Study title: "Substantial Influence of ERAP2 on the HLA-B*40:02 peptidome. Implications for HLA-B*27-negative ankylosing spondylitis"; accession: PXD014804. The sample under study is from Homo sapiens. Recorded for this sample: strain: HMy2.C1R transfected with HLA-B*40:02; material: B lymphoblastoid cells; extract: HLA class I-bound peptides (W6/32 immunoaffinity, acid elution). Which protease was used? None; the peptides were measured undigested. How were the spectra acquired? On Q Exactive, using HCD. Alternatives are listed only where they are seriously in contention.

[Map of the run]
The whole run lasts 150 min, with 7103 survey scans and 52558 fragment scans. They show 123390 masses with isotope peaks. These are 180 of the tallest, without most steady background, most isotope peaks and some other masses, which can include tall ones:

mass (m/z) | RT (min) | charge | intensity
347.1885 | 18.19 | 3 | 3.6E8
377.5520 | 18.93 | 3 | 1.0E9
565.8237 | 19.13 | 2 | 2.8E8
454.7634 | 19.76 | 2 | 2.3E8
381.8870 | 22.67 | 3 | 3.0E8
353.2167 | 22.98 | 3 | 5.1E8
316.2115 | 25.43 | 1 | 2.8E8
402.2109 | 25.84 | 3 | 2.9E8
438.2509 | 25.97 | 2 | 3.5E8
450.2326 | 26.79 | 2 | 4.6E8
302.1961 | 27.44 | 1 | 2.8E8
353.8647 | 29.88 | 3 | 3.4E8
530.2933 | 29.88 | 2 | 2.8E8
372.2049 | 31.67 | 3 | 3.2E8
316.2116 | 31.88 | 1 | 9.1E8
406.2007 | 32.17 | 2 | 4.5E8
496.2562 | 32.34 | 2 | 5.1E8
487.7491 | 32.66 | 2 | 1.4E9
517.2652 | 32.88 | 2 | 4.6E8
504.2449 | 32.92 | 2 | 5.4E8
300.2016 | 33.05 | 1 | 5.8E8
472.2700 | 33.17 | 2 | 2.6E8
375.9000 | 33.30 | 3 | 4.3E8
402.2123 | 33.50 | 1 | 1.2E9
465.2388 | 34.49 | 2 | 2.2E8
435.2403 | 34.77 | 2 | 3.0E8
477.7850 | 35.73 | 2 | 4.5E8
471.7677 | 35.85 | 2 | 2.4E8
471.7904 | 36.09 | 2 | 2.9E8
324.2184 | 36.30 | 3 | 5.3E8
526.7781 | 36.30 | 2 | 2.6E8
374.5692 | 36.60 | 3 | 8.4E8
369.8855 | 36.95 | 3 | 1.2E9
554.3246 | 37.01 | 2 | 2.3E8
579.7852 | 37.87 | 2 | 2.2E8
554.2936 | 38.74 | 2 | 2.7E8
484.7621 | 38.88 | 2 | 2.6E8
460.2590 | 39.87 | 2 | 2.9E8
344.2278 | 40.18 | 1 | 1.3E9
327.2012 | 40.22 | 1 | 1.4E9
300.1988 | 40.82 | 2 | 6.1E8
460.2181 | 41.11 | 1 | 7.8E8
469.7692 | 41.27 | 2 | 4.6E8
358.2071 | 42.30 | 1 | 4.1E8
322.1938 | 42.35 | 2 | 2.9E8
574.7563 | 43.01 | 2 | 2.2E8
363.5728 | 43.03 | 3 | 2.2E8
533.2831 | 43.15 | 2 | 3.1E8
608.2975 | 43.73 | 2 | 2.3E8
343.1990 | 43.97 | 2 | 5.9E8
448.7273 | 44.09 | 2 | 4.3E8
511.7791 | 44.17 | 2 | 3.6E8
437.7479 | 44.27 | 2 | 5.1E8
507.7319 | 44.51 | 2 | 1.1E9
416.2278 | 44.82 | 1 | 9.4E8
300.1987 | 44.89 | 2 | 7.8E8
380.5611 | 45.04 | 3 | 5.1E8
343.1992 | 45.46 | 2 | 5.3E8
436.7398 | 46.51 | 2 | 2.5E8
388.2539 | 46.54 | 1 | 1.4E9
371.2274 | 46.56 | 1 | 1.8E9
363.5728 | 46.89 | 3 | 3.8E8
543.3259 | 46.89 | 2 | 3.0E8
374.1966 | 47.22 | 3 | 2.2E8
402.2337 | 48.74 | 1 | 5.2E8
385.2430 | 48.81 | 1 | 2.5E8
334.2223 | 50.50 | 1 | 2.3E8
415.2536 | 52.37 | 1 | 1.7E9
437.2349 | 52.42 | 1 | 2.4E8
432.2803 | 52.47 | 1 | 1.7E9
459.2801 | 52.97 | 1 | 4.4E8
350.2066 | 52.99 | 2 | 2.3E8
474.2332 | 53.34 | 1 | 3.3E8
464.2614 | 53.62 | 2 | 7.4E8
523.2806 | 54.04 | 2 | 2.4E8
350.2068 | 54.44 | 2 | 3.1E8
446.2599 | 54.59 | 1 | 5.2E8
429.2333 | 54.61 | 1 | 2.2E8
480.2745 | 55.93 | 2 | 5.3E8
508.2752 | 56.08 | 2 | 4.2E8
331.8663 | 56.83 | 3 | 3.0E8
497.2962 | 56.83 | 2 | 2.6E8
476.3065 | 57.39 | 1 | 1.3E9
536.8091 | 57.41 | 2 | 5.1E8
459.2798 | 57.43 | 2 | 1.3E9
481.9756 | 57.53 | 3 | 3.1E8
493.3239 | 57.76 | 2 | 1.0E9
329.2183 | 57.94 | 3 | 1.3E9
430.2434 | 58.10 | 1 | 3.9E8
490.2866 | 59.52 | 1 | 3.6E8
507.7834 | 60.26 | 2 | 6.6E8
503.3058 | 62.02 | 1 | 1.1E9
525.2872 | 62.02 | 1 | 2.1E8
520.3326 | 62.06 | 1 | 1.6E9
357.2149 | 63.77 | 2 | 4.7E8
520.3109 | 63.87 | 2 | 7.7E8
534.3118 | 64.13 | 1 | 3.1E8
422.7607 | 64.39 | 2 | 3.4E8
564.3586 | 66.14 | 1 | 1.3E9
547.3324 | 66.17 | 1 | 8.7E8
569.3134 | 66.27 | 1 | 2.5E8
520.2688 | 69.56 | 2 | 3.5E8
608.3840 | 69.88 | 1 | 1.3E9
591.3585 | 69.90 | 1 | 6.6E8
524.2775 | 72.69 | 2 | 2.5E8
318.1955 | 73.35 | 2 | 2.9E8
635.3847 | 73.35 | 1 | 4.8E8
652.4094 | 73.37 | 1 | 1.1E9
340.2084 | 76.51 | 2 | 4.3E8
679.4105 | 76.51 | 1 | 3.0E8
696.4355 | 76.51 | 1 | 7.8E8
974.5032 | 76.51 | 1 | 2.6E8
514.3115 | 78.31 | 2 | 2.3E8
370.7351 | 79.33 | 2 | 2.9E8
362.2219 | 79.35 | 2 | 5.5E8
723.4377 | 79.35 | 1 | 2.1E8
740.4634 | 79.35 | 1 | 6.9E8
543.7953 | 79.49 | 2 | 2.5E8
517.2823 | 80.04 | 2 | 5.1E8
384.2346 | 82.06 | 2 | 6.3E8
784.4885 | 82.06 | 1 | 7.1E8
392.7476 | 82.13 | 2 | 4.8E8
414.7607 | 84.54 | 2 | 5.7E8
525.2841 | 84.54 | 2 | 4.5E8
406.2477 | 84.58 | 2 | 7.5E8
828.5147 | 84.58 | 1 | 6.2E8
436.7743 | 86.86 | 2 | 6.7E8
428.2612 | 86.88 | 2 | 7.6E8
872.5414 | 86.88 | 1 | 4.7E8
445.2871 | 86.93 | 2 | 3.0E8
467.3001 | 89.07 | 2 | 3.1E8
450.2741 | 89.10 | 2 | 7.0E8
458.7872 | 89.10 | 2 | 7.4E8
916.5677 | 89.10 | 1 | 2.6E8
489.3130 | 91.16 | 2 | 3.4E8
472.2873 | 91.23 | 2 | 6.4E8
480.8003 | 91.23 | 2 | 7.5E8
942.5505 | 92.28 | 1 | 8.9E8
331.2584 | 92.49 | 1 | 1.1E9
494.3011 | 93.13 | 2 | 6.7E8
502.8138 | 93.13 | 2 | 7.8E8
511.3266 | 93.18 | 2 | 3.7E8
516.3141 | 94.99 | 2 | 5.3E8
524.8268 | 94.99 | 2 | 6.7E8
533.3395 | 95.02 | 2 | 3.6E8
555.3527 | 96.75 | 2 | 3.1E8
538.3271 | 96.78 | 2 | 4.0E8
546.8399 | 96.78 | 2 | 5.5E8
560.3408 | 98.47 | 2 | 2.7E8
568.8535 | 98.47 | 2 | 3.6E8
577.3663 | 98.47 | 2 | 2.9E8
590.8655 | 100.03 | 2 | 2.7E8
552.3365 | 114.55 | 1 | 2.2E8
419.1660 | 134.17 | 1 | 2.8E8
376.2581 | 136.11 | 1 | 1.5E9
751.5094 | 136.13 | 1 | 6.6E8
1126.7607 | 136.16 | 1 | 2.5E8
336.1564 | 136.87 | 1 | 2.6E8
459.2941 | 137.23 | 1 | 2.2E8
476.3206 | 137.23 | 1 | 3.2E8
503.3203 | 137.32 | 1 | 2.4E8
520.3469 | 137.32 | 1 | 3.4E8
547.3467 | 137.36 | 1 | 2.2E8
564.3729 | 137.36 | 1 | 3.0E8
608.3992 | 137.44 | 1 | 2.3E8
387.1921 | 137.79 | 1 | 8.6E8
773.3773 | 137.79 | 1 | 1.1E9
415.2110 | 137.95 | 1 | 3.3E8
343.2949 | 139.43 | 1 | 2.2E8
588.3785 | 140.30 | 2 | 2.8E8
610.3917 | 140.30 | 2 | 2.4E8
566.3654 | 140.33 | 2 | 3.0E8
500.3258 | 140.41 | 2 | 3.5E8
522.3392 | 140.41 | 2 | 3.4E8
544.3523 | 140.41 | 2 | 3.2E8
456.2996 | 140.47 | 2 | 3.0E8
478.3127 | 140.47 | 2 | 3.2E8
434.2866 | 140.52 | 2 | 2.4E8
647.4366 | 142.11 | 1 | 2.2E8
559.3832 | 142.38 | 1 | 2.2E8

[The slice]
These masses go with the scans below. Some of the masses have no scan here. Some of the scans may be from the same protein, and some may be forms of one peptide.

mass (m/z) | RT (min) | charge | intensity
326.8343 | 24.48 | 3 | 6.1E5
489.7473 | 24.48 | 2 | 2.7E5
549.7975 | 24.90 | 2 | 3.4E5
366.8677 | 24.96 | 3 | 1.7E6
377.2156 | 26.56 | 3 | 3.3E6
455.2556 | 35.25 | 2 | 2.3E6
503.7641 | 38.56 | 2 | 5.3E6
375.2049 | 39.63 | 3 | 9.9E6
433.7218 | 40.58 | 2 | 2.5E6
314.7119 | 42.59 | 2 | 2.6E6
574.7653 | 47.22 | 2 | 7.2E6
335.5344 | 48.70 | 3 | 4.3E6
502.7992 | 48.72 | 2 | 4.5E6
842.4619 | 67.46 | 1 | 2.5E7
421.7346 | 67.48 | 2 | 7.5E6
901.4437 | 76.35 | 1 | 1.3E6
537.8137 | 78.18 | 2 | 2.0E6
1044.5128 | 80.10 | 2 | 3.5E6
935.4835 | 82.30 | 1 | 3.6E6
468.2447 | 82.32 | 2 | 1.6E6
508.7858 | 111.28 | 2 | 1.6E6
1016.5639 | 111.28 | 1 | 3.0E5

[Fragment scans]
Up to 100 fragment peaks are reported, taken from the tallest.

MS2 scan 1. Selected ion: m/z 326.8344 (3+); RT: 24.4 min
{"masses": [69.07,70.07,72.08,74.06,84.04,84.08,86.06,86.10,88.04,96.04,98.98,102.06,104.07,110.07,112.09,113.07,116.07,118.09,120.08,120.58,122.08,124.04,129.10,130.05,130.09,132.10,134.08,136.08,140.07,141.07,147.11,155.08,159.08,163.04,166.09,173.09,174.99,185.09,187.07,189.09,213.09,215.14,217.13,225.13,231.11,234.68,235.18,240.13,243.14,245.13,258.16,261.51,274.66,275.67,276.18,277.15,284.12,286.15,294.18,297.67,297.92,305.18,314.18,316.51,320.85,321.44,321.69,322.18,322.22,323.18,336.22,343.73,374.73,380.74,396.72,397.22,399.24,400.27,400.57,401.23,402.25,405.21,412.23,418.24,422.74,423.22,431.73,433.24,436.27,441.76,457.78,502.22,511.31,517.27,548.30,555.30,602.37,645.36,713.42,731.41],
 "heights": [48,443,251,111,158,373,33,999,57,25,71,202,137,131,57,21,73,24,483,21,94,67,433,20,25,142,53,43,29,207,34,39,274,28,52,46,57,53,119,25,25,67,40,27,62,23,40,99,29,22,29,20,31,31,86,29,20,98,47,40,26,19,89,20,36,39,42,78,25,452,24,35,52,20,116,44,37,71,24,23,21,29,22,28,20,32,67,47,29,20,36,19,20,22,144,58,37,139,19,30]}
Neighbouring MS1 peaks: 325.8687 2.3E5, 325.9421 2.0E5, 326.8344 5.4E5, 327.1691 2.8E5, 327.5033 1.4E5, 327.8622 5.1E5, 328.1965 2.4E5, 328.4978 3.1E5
Fragment annotation:
y1 +K: 147.11
y1(2+): 74.06
y5: 548.30
y5(2+): 274.66
y6 +P: 645.36
y6(2+): 323.18
y7(2+) +F: 396.72
b2 +GE: 187.07
y1-18: 129.10
y1-17: 130.09
y6-18(2+): 314.18
a2: 159.08
internal PGE: 284.12
imm(P): 70.07
imm(E-18): 84.04
imm(K-17): 84.08
imm(E): 102.06
imm(F): 120.08
Hits:
#1 GEFPGEKSK (0.95)
Protein: General transcription factor 3C polypeptide 1 (GTF3C1, Q12789)

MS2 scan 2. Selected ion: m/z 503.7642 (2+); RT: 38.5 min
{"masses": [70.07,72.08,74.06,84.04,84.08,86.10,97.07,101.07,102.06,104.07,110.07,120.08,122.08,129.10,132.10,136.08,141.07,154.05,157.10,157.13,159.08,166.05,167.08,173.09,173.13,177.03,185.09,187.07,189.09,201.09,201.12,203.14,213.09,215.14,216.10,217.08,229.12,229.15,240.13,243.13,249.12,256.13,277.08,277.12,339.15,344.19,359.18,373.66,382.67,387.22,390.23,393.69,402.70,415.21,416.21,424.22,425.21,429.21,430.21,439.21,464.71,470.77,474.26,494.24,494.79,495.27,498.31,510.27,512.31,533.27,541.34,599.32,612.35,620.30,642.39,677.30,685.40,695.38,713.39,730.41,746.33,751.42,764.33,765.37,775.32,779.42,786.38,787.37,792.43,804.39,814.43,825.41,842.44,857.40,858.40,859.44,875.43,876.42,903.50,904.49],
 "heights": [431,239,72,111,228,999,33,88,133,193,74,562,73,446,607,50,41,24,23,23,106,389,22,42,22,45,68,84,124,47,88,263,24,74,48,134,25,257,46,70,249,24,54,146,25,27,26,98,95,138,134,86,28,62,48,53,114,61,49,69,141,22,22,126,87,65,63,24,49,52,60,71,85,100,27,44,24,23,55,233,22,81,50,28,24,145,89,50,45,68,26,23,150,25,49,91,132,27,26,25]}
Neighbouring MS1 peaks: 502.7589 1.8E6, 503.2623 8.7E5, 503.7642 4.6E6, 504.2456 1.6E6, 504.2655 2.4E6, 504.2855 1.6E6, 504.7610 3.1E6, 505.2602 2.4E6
Fragment annotation:
y1 +L: 132.10
y2 +A: 203.14
y4 +PS: 387.22
y5 +S: 474.26
y7 +KQ: 730.41
y8 +E: 859.44
b2 +FE: 277.12
b4 +KQ: 533.27
b5 +S: 620.30
b6(2+) +P: 359.18
b7 +S: 804.39
b7(2+): 402.70
b8 +A: 875.43
y7-17: 713.39
b7-18: 786.38
b7-17: 787.37
b7-18(2+): 393.69
b8-17: 858.40
b8-18(2+): 429.21
a2: 249.12
internal SA-18: 141.07
internal SP-28: 157.10
internal SA: 159.08
internal SP-18: 167.08
internal SP: 185.09
internal QS: 216.10
internal PSA: 256.13
internal KQS: 344.19
imm(P): 70.07
imm(E-18): 84.04
imm(K-17): 84.08
imm(L/I): 86.10
imm(Q): 101.07
imm(E): 102.06
imm(F): 120.08
Hits:
#1 FEKQSPSAL (0.99)
Protein: NBAS subunit of NRZ tethering complex (NBAS, A2RRP1)

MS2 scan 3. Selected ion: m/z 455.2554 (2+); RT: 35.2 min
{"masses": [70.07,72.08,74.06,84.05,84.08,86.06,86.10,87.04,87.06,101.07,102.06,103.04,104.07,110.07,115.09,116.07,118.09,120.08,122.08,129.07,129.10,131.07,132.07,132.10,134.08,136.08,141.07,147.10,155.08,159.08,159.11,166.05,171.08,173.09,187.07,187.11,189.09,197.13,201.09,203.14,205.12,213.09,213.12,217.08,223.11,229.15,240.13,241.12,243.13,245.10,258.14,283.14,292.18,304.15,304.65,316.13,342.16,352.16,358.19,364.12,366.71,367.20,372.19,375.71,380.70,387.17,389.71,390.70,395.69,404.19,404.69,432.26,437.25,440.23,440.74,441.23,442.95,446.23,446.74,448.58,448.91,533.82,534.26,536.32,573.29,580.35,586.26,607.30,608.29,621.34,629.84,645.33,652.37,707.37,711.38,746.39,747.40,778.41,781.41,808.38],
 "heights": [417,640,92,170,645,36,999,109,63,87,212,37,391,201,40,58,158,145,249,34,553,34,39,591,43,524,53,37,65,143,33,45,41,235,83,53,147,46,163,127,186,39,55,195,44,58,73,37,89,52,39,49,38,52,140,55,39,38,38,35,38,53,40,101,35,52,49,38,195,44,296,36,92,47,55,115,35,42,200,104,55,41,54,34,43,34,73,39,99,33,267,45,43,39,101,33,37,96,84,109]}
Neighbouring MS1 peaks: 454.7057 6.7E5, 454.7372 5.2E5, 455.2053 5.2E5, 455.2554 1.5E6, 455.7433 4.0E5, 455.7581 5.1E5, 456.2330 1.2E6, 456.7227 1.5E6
Fragment annotation:
y1 +L: 132.10
y2 +A: 203.14
y6: 652.37
y7 +E: 781.41
b2 +KE: 258.14
b6: 707.37
b7 +A: 778.41
b7(2+): 389.71
b2-18: 240.13
b2-17: 241.12
b7-18(2+): 380.70
precursor-17(2+): 446.74
imm(E-18): 84.05
imm(K-17): 84.08
imm(L/I): 86.10
imm(E): 102.06
imm(F): 120.08
Hits:
#1 KEKFSSAL (0.85)
Protein: General transcription factor 3C polypeptide 1 (GTF3C1, Q12789)

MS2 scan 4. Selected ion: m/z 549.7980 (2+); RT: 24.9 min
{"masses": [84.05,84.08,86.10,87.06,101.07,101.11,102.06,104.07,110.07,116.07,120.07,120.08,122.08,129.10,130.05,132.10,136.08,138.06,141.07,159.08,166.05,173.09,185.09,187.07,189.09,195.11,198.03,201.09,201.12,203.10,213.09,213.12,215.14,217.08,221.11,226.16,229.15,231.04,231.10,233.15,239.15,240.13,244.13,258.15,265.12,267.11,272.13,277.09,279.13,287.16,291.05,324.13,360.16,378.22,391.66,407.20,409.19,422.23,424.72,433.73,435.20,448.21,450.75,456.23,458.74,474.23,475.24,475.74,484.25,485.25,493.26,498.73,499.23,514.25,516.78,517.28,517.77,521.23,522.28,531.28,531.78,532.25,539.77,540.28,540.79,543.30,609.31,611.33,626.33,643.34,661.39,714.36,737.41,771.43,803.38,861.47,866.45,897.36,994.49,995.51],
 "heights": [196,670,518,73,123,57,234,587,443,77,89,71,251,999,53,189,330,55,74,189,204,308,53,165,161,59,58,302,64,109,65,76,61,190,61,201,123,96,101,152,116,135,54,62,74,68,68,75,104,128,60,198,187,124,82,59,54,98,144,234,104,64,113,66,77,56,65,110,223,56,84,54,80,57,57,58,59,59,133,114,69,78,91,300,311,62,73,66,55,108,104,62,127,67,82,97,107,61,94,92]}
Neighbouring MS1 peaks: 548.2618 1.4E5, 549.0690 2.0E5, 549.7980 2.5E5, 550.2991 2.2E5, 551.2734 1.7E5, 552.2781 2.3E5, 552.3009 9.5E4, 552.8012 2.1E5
Fragment annotation:
y1 +L: 132.10
y2 +T: 233.15
b2 +RD: 272.13
b3 +H: 409.19
b4 +I: 522.28
b5 +S: 609.31
b6 +K: 737.41
b7 +E: 866.45
b7(2+): 433.73
b8(2+) +T: 484.25
y2-18: 215.14
b7-18(2+): 424.72
b8-18(2+): 475.24
b8-17(2+): 475.74
precursor-18(2+): 540.79
imm(E-18): 84.05
imm(K-17): 84.08
imm(L/I): 86.10
imm(K): 101.11
imm(E): 102.06
imm(H): 110.07
Hits:
#1 RDHISKETL (0.99)
Protein: Oxidoreductase NAD-binding domain-containing protein 1 (OXNAD1, Q96HP4)

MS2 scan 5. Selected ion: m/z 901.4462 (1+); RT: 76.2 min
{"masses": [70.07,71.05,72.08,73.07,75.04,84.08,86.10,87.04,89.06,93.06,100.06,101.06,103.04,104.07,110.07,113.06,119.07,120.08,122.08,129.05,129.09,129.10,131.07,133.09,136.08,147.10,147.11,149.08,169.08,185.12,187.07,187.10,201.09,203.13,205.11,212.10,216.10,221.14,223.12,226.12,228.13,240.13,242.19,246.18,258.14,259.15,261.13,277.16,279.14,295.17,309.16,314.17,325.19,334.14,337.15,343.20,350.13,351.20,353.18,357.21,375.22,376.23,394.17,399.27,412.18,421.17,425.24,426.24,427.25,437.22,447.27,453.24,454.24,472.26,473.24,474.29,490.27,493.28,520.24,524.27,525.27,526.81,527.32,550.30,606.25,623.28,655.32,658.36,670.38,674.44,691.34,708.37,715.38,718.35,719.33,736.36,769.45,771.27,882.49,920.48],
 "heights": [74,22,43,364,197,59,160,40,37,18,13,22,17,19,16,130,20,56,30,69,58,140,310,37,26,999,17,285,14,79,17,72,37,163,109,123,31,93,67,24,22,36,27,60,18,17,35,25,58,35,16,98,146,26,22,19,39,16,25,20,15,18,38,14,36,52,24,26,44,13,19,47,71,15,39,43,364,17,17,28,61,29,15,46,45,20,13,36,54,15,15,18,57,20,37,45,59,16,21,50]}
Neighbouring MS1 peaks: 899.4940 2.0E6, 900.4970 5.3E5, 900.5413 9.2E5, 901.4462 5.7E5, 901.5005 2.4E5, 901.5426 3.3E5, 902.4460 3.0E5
Fragment annotation:
y4: 490.27
y6 +PA: 658.36
y7 +G: 715.38
b2 +GE: 187.07
b5 +GPA: 412.18
b7 +PN: 623.28
b8 +L: 736.36
y4-18: 472.26
y4-17: 473.24
b5-18: 394.17
b7-17: 606.25
b8-18: 718.35
b8-17: 719.33
a3: 216.10
a8: 708.37
imm(P): 70.07
imm(L/I): 86.10
imm(F): 120.08
Hits:
#1 GEGPAPNLF (0.99)
Protein: Paraneoplastic antigen Ma1 (PNMA1, Q8ND90)

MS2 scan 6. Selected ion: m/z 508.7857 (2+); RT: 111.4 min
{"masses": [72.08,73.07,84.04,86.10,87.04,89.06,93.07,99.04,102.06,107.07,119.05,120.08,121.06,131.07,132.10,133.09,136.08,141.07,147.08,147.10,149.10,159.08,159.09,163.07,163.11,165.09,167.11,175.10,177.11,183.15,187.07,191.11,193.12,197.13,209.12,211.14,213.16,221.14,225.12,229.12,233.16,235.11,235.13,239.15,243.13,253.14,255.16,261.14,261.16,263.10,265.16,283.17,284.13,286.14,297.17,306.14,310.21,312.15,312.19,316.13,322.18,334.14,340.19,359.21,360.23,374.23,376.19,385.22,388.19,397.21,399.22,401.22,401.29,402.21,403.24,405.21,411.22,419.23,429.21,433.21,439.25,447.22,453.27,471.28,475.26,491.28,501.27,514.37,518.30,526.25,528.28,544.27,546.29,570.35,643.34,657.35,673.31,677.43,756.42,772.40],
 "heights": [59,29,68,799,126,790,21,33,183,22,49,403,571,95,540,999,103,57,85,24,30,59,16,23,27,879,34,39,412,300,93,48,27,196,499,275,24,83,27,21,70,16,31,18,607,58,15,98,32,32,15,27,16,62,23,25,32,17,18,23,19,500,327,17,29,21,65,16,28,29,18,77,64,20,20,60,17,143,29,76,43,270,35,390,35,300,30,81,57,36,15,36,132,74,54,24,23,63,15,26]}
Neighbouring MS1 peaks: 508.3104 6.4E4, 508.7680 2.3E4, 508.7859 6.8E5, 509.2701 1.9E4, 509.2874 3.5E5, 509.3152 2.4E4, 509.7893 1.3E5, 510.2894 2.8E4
Fragment annotation:
y1 +I: 132.10
y2 +E: 261.14
y3 +I: 374.23
y4 +P: 471.28
y5 +V: 570.35
b2 +AD: 187.07
b3 +F: 334.14
b4 +I: 447.22
b5 +V: 546.29
b6 +P: 643.34
b7 +I: 756.42
y2-18: 243.13
y4-18: 453.27
b3-18: 316.13
b4-18: 429.21
b5-18: 528.28
a2: 159.08
a3: 306.14
a4: 419.23
a5: 518.30
internal IVP: 310.21
internal PIE-18: 322.18
internal PIE: 340.19
internal FIV: 360.23
internal DFI: 376.19
internal VPIE: 439.25
imm(V): 72.08
imm(E-18): 84.04
imm(L/I): 86.10
imm(E): 102.06
imm(F): 120.08
Hits:
#1 ADFIVPIEI (0.99)
Protein: Carboxy-terminal domain RNA polymerase II polypeptide A small phosphatase 2 (CTDSP2, O14595)

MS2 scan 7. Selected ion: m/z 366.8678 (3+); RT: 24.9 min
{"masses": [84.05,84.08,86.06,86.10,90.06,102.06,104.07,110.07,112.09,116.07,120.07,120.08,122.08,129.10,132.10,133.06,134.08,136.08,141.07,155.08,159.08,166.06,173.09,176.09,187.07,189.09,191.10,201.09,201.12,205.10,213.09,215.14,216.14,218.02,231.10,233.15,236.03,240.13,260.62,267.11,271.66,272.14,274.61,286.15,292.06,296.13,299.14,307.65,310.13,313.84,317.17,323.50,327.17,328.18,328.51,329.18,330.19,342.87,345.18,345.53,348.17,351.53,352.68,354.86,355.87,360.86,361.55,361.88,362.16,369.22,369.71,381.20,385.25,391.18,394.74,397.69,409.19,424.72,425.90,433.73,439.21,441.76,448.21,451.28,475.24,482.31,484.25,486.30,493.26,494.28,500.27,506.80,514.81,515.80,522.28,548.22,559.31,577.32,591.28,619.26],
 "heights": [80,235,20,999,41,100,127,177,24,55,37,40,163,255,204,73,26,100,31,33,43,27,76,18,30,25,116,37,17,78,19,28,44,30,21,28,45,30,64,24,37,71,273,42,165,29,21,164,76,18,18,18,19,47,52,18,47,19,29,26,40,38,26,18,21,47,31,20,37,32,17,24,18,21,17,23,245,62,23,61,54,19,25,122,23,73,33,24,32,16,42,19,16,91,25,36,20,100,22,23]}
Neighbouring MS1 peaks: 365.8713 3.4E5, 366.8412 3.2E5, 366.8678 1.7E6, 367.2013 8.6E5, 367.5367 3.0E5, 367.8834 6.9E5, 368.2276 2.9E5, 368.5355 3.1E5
The same neutral mass as scan 4, in a different charge state and at about the same time. The peaks in common include scan 4's b2, b3, b4, b7(2+), b8(2+), y1 and y2.
Fragment annotation:
y1 +L: 132.10
y2 +T: 233.15
y5 +SKE: 577.32
b2 +RD: 272.14
b3 +H: 409.19
b3(2+): 205.10
b4 +I: 522.28
b7(2+) +SKE: 433.73
b8(2+) +T: 484.25
y2-18: 215.14
y5-18: 559.31
b3-18: 391.18
b7-18(2+): 424.72
b8-18(2+): 475.24
a3: 381.20
precursor-18(3+): 360.86
internal SKE-18: 327.17
internal SKE: 345.18
imm(E-18): 84.05
imm(K-17): 84.08
imm(L/I): 86.10
imm(E): 102.06
imm(H): 110.07
imm(R-17): 112.09
Hits:
#1 RDHISKETL (0.99)
Protein: Oxidoreductase NAD-binding domain-containing protein 1 (OXNAD1, Q96HP4)

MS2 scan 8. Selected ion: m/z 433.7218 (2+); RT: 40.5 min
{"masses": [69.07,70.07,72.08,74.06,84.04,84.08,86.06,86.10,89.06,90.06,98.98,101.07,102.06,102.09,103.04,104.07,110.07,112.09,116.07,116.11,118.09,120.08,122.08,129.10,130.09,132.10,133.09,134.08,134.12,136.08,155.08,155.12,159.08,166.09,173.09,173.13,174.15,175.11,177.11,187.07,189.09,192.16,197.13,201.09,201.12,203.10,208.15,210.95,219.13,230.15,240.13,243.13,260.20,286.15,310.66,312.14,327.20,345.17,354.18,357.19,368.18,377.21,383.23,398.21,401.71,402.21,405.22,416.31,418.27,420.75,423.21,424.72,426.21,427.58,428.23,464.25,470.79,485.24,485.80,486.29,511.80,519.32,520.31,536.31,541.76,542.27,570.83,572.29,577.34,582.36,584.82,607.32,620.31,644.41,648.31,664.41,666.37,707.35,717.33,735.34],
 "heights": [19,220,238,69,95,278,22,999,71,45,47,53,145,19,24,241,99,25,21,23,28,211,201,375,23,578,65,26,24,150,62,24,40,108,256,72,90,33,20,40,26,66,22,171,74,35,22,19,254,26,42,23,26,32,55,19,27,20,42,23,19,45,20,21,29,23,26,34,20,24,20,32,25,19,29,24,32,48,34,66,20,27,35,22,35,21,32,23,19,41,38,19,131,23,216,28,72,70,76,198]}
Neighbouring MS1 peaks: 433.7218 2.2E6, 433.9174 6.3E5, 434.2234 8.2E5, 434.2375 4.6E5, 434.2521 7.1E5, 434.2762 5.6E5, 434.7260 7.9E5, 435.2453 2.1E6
Fragment annotation:
y1 +L: 132.10
y2 +S: 219.13
y7(2+): 398.21
b2 +AE: 201.09
b3 +R: 357.19
b4 +A: 428.23
b5 +G: 485.24
b6 +Y: 648.31
b7 +S: 735.34
b7(2+): 368.18
y2-18: 201.12
b7-18: 717.33
a2: 173.09
a6: 620.31
a7: 707.35
precursor-18(2+): 424.72
imm(E-18): 84.04
imm(L/I): 86.10
imm(E): 102.06
imm(R-17): 112.09
imm(Y): 136.08
Hits:
#1 AERAGYSL (0.99)
Protein: RNA polymerase II-associated protein 1 (RPAP1, Q9BWH6)

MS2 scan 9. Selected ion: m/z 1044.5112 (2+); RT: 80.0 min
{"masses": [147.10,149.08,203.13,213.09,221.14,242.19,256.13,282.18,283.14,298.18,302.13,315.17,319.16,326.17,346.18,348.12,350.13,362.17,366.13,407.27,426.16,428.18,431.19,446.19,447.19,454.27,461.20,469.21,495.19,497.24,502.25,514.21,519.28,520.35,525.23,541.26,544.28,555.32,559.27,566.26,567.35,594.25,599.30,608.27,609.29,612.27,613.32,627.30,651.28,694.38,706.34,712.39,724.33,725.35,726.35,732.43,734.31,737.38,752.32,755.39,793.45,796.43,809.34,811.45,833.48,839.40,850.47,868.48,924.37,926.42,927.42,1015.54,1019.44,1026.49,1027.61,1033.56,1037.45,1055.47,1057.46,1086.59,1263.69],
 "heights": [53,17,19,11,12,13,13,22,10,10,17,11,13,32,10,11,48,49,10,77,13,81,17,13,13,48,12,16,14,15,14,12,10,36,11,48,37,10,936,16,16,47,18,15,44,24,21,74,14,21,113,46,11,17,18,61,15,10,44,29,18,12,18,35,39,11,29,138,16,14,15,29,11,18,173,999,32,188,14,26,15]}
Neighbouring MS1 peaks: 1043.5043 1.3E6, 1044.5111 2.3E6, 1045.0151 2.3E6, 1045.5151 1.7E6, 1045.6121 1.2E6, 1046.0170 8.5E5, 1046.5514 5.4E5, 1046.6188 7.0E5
Fragment annotation: nothing assigned
Hits: no reliable match

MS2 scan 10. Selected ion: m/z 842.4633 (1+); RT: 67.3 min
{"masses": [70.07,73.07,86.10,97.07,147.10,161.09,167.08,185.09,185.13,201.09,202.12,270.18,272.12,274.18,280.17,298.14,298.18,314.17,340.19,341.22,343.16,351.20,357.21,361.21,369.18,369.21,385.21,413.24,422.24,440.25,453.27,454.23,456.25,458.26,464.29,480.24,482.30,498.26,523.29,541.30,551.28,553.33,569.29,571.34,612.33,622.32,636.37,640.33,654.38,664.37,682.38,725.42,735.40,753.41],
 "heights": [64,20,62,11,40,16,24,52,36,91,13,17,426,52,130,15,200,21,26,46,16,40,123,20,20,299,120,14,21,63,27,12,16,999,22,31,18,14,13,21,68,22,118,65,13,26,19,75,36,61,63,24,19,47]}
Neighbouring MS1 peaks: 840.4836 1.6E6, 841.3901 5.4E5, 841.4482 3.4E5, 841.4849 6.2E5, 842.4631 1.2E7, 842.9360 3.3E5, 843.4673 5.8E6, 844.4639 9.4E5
Fragment annotation:
y2 +AA: 161.09
y3 +L: 274.18
y4 +S: 361.21
y5 +P: 458.26
y6 +L: 571.34
b2 +AE: 201.09
b3 +A: 272.12
b4 +L: 385.21
b6 +PS: 569.29
b7 +L: 682.38
b8 +A: 753.41
y5-18: 440.25
y6-18: 553.33
b6-18: 551.28
b7-18: 664.37
b8-18: 735.40
a4: 357.21
a6: 541.30
a7: 654.38
a8: 725.42
internal PS-18: 167.08
internal PS: 185.09
internal AL: 185.13
internal LPS-18: 280.17
internal LPS: 298.18
internal EAL: 314.17
internal ALPS: 369.21
imm(P): 70.07
imm(L/I): 86.10
Hits:
#1 AEALPSLAA (0.99)
Protein: MHC class II transactivator (CIITA, P33076)

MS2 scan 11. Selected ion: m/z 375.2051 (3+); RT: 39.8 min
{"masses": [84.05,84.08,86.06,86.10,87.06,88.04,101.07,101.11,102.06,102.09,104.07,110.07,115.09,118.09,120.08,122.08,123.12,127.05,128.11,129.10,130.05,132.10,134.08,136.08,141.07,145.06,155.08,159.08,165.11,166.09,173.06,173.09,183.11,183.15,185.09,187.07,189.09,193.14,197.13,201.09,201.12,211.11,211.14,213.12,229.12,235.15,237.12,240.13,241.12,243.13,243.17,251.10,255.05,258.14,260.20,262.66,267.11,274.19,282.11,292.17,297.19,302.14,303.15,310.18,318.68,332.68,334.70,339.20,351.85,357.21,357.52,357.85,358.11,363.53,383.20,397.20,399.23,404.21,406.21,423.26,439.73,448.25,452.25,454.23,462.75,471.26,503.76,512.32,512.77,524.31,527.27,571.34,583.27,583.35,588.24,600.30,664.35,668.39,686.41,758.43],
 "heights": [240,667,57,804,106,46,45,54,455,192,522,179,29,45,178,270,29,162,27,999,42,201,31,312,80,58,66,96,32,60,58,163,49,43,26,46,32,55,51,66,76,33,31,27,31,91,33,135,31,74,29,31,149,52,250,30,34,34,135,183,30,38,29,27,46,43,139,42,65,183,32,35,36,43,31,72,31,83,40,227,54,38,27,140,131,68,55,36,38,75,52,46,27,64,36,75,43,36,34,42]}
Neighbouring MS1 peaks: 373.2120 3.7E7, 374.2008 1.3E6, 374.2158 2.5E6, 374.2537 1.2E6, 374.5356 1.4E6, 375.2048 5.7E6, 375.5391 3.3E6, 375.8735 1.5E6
Fragment annotation:
y1 +L: 132.10
y2 +K: 260.20
y3 +Y: 423.26
y4 +T: 524.31
y4(2+): 262.66
b2 +KE: 258.14
b3 +V: 357.21
b4 +N: 471.26
b5 +E: 600.30
y2-17: 243.17
b2-18: 240.13
b2-17: 241.12
b3-18: 339.20
b4-17: 454.23
b5-17: 583.27
a1: 101.11
imm(E-18): 84.05
imm(K-17): 84.08
imm(L/I): 86.10
imm(N): 87.06
imm(E): 102.06
imm(Y): 136.08
Hits:
#1 KEVNETYKL (0.99)
Protein: Protein mono-ADP-ribosyltransferase PARP14 (PARP14, Q460N5)

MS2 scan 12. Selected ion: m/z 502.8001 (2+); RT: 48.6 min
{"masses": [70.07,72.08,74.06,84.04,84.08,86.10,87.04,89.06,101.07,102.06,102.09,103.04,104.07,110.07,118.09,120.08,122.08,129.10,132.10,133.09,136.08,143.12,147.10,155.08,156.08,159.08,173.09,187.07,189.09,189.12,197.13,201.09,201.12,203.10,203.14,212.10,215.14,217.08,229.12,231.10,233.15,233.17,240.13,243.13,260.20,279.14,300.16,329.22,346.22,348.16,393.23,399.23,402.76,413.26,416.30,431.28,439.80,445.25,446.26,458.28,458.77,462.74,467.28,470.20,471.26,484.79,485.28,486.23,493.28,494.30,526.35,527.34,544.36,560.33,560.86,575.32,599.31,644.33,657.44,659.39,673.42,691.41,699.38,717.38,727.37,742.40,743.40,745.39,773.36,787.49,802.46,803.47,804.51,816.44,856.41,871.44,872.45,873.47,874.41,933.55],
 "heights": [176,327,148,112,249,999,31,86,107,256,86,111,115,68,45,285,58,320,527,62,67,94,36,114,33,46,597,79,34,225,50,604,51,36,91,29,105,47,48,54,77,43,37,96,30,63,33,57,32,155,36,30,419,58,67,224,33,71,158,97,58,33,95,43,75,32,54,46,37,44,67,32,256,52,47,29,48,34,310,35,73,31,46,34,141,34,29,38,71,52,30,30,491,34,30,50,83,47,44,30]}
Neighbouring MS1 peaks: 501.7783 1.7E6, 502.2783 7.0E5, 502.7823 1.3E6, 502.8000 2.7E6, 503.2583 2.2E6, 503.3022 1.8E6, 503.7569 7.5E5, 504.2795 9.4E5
Fragment annotation:
y1 +L: 132.10
y2 +K: 260.20
y3 +R: 416.30
y4 +Q: 544.36
y5 +L: 657.44
y5(2+): 329.22
y6 +F: 804.51
y6(2+): 402.76
y7 +E: 933.55
y7(2+): 467.28
b2 +AE: 201.09
b3 +F: 348.16
b6 +LQR: 745.39
y4-18: 526.35
y4-17: 527.34
y6-17: 787.49
y7-18(2+): 458.28
y7-17(2+): 458.77
a2: 173.09
internal QRK: 413.26
imm(E-18): 84.04
imm(K-17): 84.08
imm(L/I): 86.10
imm(Q): 101.07
imm(E): 102.06
imm(F): 120.08
Hits:
#1 AEFLQRKL (0.99)
Protein: Vacuolar protein sorting-associated protein 18 homolog (VPS18, Q9P253)

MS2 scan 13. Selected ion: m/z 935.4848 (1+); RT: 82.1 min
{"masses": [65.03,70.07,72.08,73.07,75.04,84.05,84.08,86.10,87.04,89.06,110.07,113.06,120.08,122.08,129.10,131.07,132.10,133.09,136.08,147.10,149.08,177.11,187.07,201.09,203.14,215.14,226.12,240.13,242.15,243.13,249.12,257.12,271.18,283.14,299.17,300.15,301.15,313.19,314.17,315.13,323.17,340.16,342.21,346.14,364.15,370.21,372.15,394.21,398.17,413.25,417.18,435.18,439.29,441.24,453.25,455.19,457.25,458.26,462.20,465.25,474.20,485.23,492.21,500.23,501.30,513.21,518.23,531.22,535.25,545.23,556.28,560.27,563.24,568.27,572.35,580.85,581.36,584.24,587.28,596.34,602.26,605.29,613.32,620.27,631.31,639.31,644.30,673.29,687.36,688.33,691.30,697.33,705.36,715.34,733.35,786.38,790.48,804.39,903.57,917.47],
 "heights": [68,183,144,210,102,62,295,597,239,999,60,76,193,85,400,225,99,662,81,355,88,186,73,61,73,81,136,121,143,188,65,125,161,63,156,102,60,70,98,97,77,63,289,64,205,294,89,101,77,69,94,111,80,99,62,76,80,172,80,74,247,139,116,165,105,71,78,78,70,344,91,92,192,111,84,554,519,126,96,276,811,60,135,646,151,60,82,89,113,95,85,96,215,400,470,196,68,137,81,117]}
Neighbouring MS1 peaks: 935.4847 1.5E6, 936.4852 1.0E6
Fragment annotation:
y1 +L: 132.10
y2 +A: 203.14
y6: 501.30
y7 +A: 572.35
y8 +D: 687.36
b2 +TF: 249.12
b3 +D: 364.15
b4 +A: 435.18
b5 +G: 492.21
b6 +A: 563.24
b7 +G: 620.27
b8 +I: 733.35
b9 +A: 804.39
b5-18: 474.20
b6-18: 545.23
b7-18: 602.26
b8-18: 715.34
b9-18: 786.38
a6: 535.25
a8: 705.36
precursor-18: 917.47
internal AGI: 242.15
internal AGAG: 257.12
internal GAGI: 299.17
internal AGIA: 313.19
internal DAGA: 315.13
imm(L/I): 86.10
imm(F): 120.08
Hits:
#1 TFDAGAGIAL (0.99)
Protein: Glyceraldehyde-3-phosphate dehydrogenase (GAPDH, P04406)

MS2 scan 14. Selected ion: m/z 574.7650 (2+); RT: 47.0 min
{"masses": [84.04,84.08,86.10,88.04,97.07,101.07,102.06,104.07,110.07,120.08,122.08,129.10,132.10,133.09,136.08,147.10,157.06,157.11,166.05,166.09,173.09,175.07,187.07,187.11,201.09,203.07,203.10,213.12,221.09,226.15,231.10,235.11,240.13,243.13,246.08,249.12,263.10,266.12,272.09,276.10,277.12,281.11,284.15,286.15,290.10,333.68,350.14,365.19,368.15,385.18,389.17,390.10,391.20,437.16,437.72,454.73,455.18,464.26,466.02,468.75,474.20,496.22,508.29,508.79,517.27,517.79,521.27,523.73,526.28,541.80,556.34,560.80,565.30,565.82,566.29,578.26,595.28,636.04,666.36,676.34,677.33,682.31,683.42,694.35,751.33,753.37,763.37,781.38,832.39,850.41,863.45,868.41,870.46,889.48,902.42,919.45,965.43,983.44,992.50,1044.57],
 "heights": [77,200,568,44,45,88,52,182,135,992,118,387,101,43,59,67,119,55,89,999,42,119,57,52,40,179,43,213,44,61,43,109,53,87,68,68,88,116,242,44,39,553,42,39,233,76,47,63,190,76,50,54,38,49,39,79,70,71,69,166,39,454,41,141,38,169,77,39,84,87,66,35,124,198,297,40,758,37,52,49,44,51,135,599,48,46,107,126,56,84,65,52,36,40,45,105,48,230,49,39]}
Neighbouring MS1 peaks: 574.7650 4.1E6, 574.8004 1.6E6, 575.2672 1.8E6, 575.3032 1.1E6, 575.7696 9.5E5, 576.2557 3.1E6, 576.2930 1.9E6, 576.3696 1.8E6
Fragment annotation:
y1 +F: 166.09
y2 +D: 281.11
y4 +SS: 455.18
b2 +TE: 231.10
b3 +H: 368.15
b4 +Q: 496.22
b5 +V: 595.28
b6 +V: 694.35
b7 +S: 781.38
b7(2+): 391.20
b8 +S: 868.41
b9 +D: 983.44
y2-18: 263.10
y4-18: 437.16
b6-18: 676.34
b7-18: 763.37
b8-18: 850.41
b9-18: 965.43
a2: 203.10
a6: 666.36
internal SS-18: 157.06
internal SS: 175.07
internal VS: 187.11
internal SD: 203.07
internal HQ: 266.12
internal SSD-18: 272.09
internal SSD: 290.10
internal HQV: 365.19
internal HQVV: 464.26
imm(E-18): 84.04
imm(D): 88.04
imm(Q): 101.07
imm(E): 102.06
imm(H): 110.07
imm(F): 120.08
Hits:
#1 TEHQVVSSDF (0.99)
Protein: Glyceraldehyde-3-phosphate dehydrogenase (GAPDH, P04406)

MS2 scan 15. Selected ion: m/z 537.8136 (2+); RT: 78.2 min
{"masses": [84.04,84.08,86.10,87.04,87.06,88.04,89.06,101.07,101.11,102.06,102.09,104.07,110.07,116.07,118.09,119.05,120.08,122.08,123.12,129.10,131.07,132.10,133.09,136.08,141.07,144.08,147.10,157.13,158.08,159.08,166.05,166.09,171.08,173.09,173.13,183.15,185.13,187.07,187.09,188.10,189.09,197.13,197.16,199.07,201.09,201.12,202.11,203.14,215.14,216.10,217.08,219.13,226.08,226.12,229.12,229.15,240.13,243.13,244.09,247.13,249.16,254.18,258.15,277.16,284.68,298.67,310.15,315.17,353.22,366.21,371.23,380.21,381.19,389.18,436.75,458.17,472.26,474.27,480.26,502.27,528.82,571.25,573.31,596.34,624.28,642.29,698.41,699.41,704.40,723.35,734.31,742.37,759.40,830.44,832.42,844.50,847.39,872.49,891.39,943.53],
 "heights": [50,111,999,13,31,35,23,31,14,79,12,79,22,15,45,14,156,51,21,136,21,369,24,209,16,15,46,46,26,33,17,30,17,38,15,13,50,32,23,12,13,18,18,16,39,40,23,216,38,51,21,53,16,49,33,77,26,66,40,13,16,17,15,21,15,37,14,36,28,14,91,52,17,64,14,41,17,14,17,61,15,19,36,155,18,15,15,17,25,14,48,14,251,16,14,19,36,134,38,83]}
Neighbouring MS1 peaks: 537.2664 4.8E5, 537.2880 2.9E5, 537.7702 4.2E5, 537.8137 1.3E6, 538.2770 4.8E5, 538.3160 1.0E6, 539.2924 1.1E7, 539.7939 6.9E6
Fragment annotation:
y1 +L: 132.10
y2 +A: 203.14
y6: 704.40
b2 +KE: 258.15
b3 +L: 371.23
b5 +PQ: 596.34
b5(2+): 298.67
b6 +Y: 759.40
b6(2+): 380.21
b7 +L: 872.49
b7(2+): 436.75
b8 +A: 943.53
b8(2+): 472.26
y2-18: 185.13
b2-18: 240.13
b3-18: 353.22
b6-17: 742.37
a1: 101.11
internal EL-28: 215.14
internal PQ: 226.12
internal EL: 243.13
internal YL-28: 249.16
internal YL: 277.16
internal PQY: 389.18
internal LPQY: 502.27
internal PQYLA: 573.31
imm(E-18): 84.04
imm(K-17): 84.08
imm(L/I): 86.10
imm(Q): 101.07
imm(E): 102.06
imm(Y): 136.08
Hits:
#1 KELPQYLAL (0.99)
Protein: MHC class II transactivator (CIITA, P33076)

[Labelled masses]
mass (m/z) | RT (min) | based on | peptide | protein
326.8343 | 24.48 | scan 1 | GEFPGEKSK | GTF3C1
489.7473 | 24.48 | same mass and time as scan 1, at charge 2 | GEFPGEKSK | GTF3C1
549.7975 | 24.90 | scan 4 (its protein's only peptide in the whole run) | RDHISKETL | OXNAD1 (rests on one peptide)
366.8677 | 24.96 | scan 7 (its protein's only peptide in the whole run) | RDHISKETL | OXNAD1 (rests on one peptide)
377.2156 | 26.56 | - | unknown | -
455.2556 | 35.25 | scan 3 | KEKFSSAL | GTF3C1
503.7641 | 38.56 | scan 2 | FEKQSPSAL | NBAS
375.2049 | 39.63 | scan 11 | KEVNETYKL | PARP14
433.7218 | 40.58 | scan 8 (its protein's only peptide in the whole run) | AERAGYSL | RPAP1 (rests on one peptide)
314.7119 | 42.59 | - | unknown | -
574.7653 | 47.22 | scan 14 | TEHQVVSSDF | GAPDH
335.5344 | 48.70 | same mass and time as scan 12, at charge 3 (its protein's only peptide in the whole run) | AEFLQRKL | VPS18 (rests on one peptide)
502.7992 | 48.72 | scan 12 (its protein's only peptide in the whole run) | AEFLQRKL | VPS18 (rests on one peptide)
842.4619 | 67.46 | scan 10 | AEALPSLAA | CIITA
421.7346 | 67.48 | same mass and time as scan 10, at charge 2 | AEALPSLAA | CIITA
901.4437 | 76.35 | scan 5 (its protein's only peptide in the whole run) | GEGPAPNLF | PNMA1 (rests on one peptide)
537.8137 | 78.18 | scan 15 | KELPQYLAL | CIITA
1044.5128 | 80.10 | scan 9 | unknown | -
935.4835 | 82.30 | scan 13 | TFDAGAGIAL | GAPDH
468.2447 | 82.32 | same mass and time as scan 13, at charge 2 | TFDAGAGIAL | GAPDH
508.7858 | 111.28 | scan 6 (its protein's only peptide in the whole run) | ADFIVPIEI | CTDSP2 (rests on one peptide)
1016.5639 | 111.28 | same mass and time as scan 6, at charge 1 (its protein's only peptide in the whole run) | ADFIVPIEI | CTDSP2 (rests on one peptide)

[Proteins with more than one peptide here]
- Scans 1 and 3: 2 peptides of General transcription factor 3C polypeptide 1 (GTF3C1, Q12789). These scans cover residues 1234-1242 and 1375-1382 of its 2109 residues.
- Scans 10 and 15: 2 peptides of MHC class II transactivator (CIITA, P33076). These scans cover residues 731-739 and 1036-1044 of its 1130 residues.
- Scans 13 and 14: 2 peptides of Glyceraldehyde-3-phosphate dehydrogenase (GAPDH, P04406). These scans cover residues 277-286 and 294-303 of its 335 residues.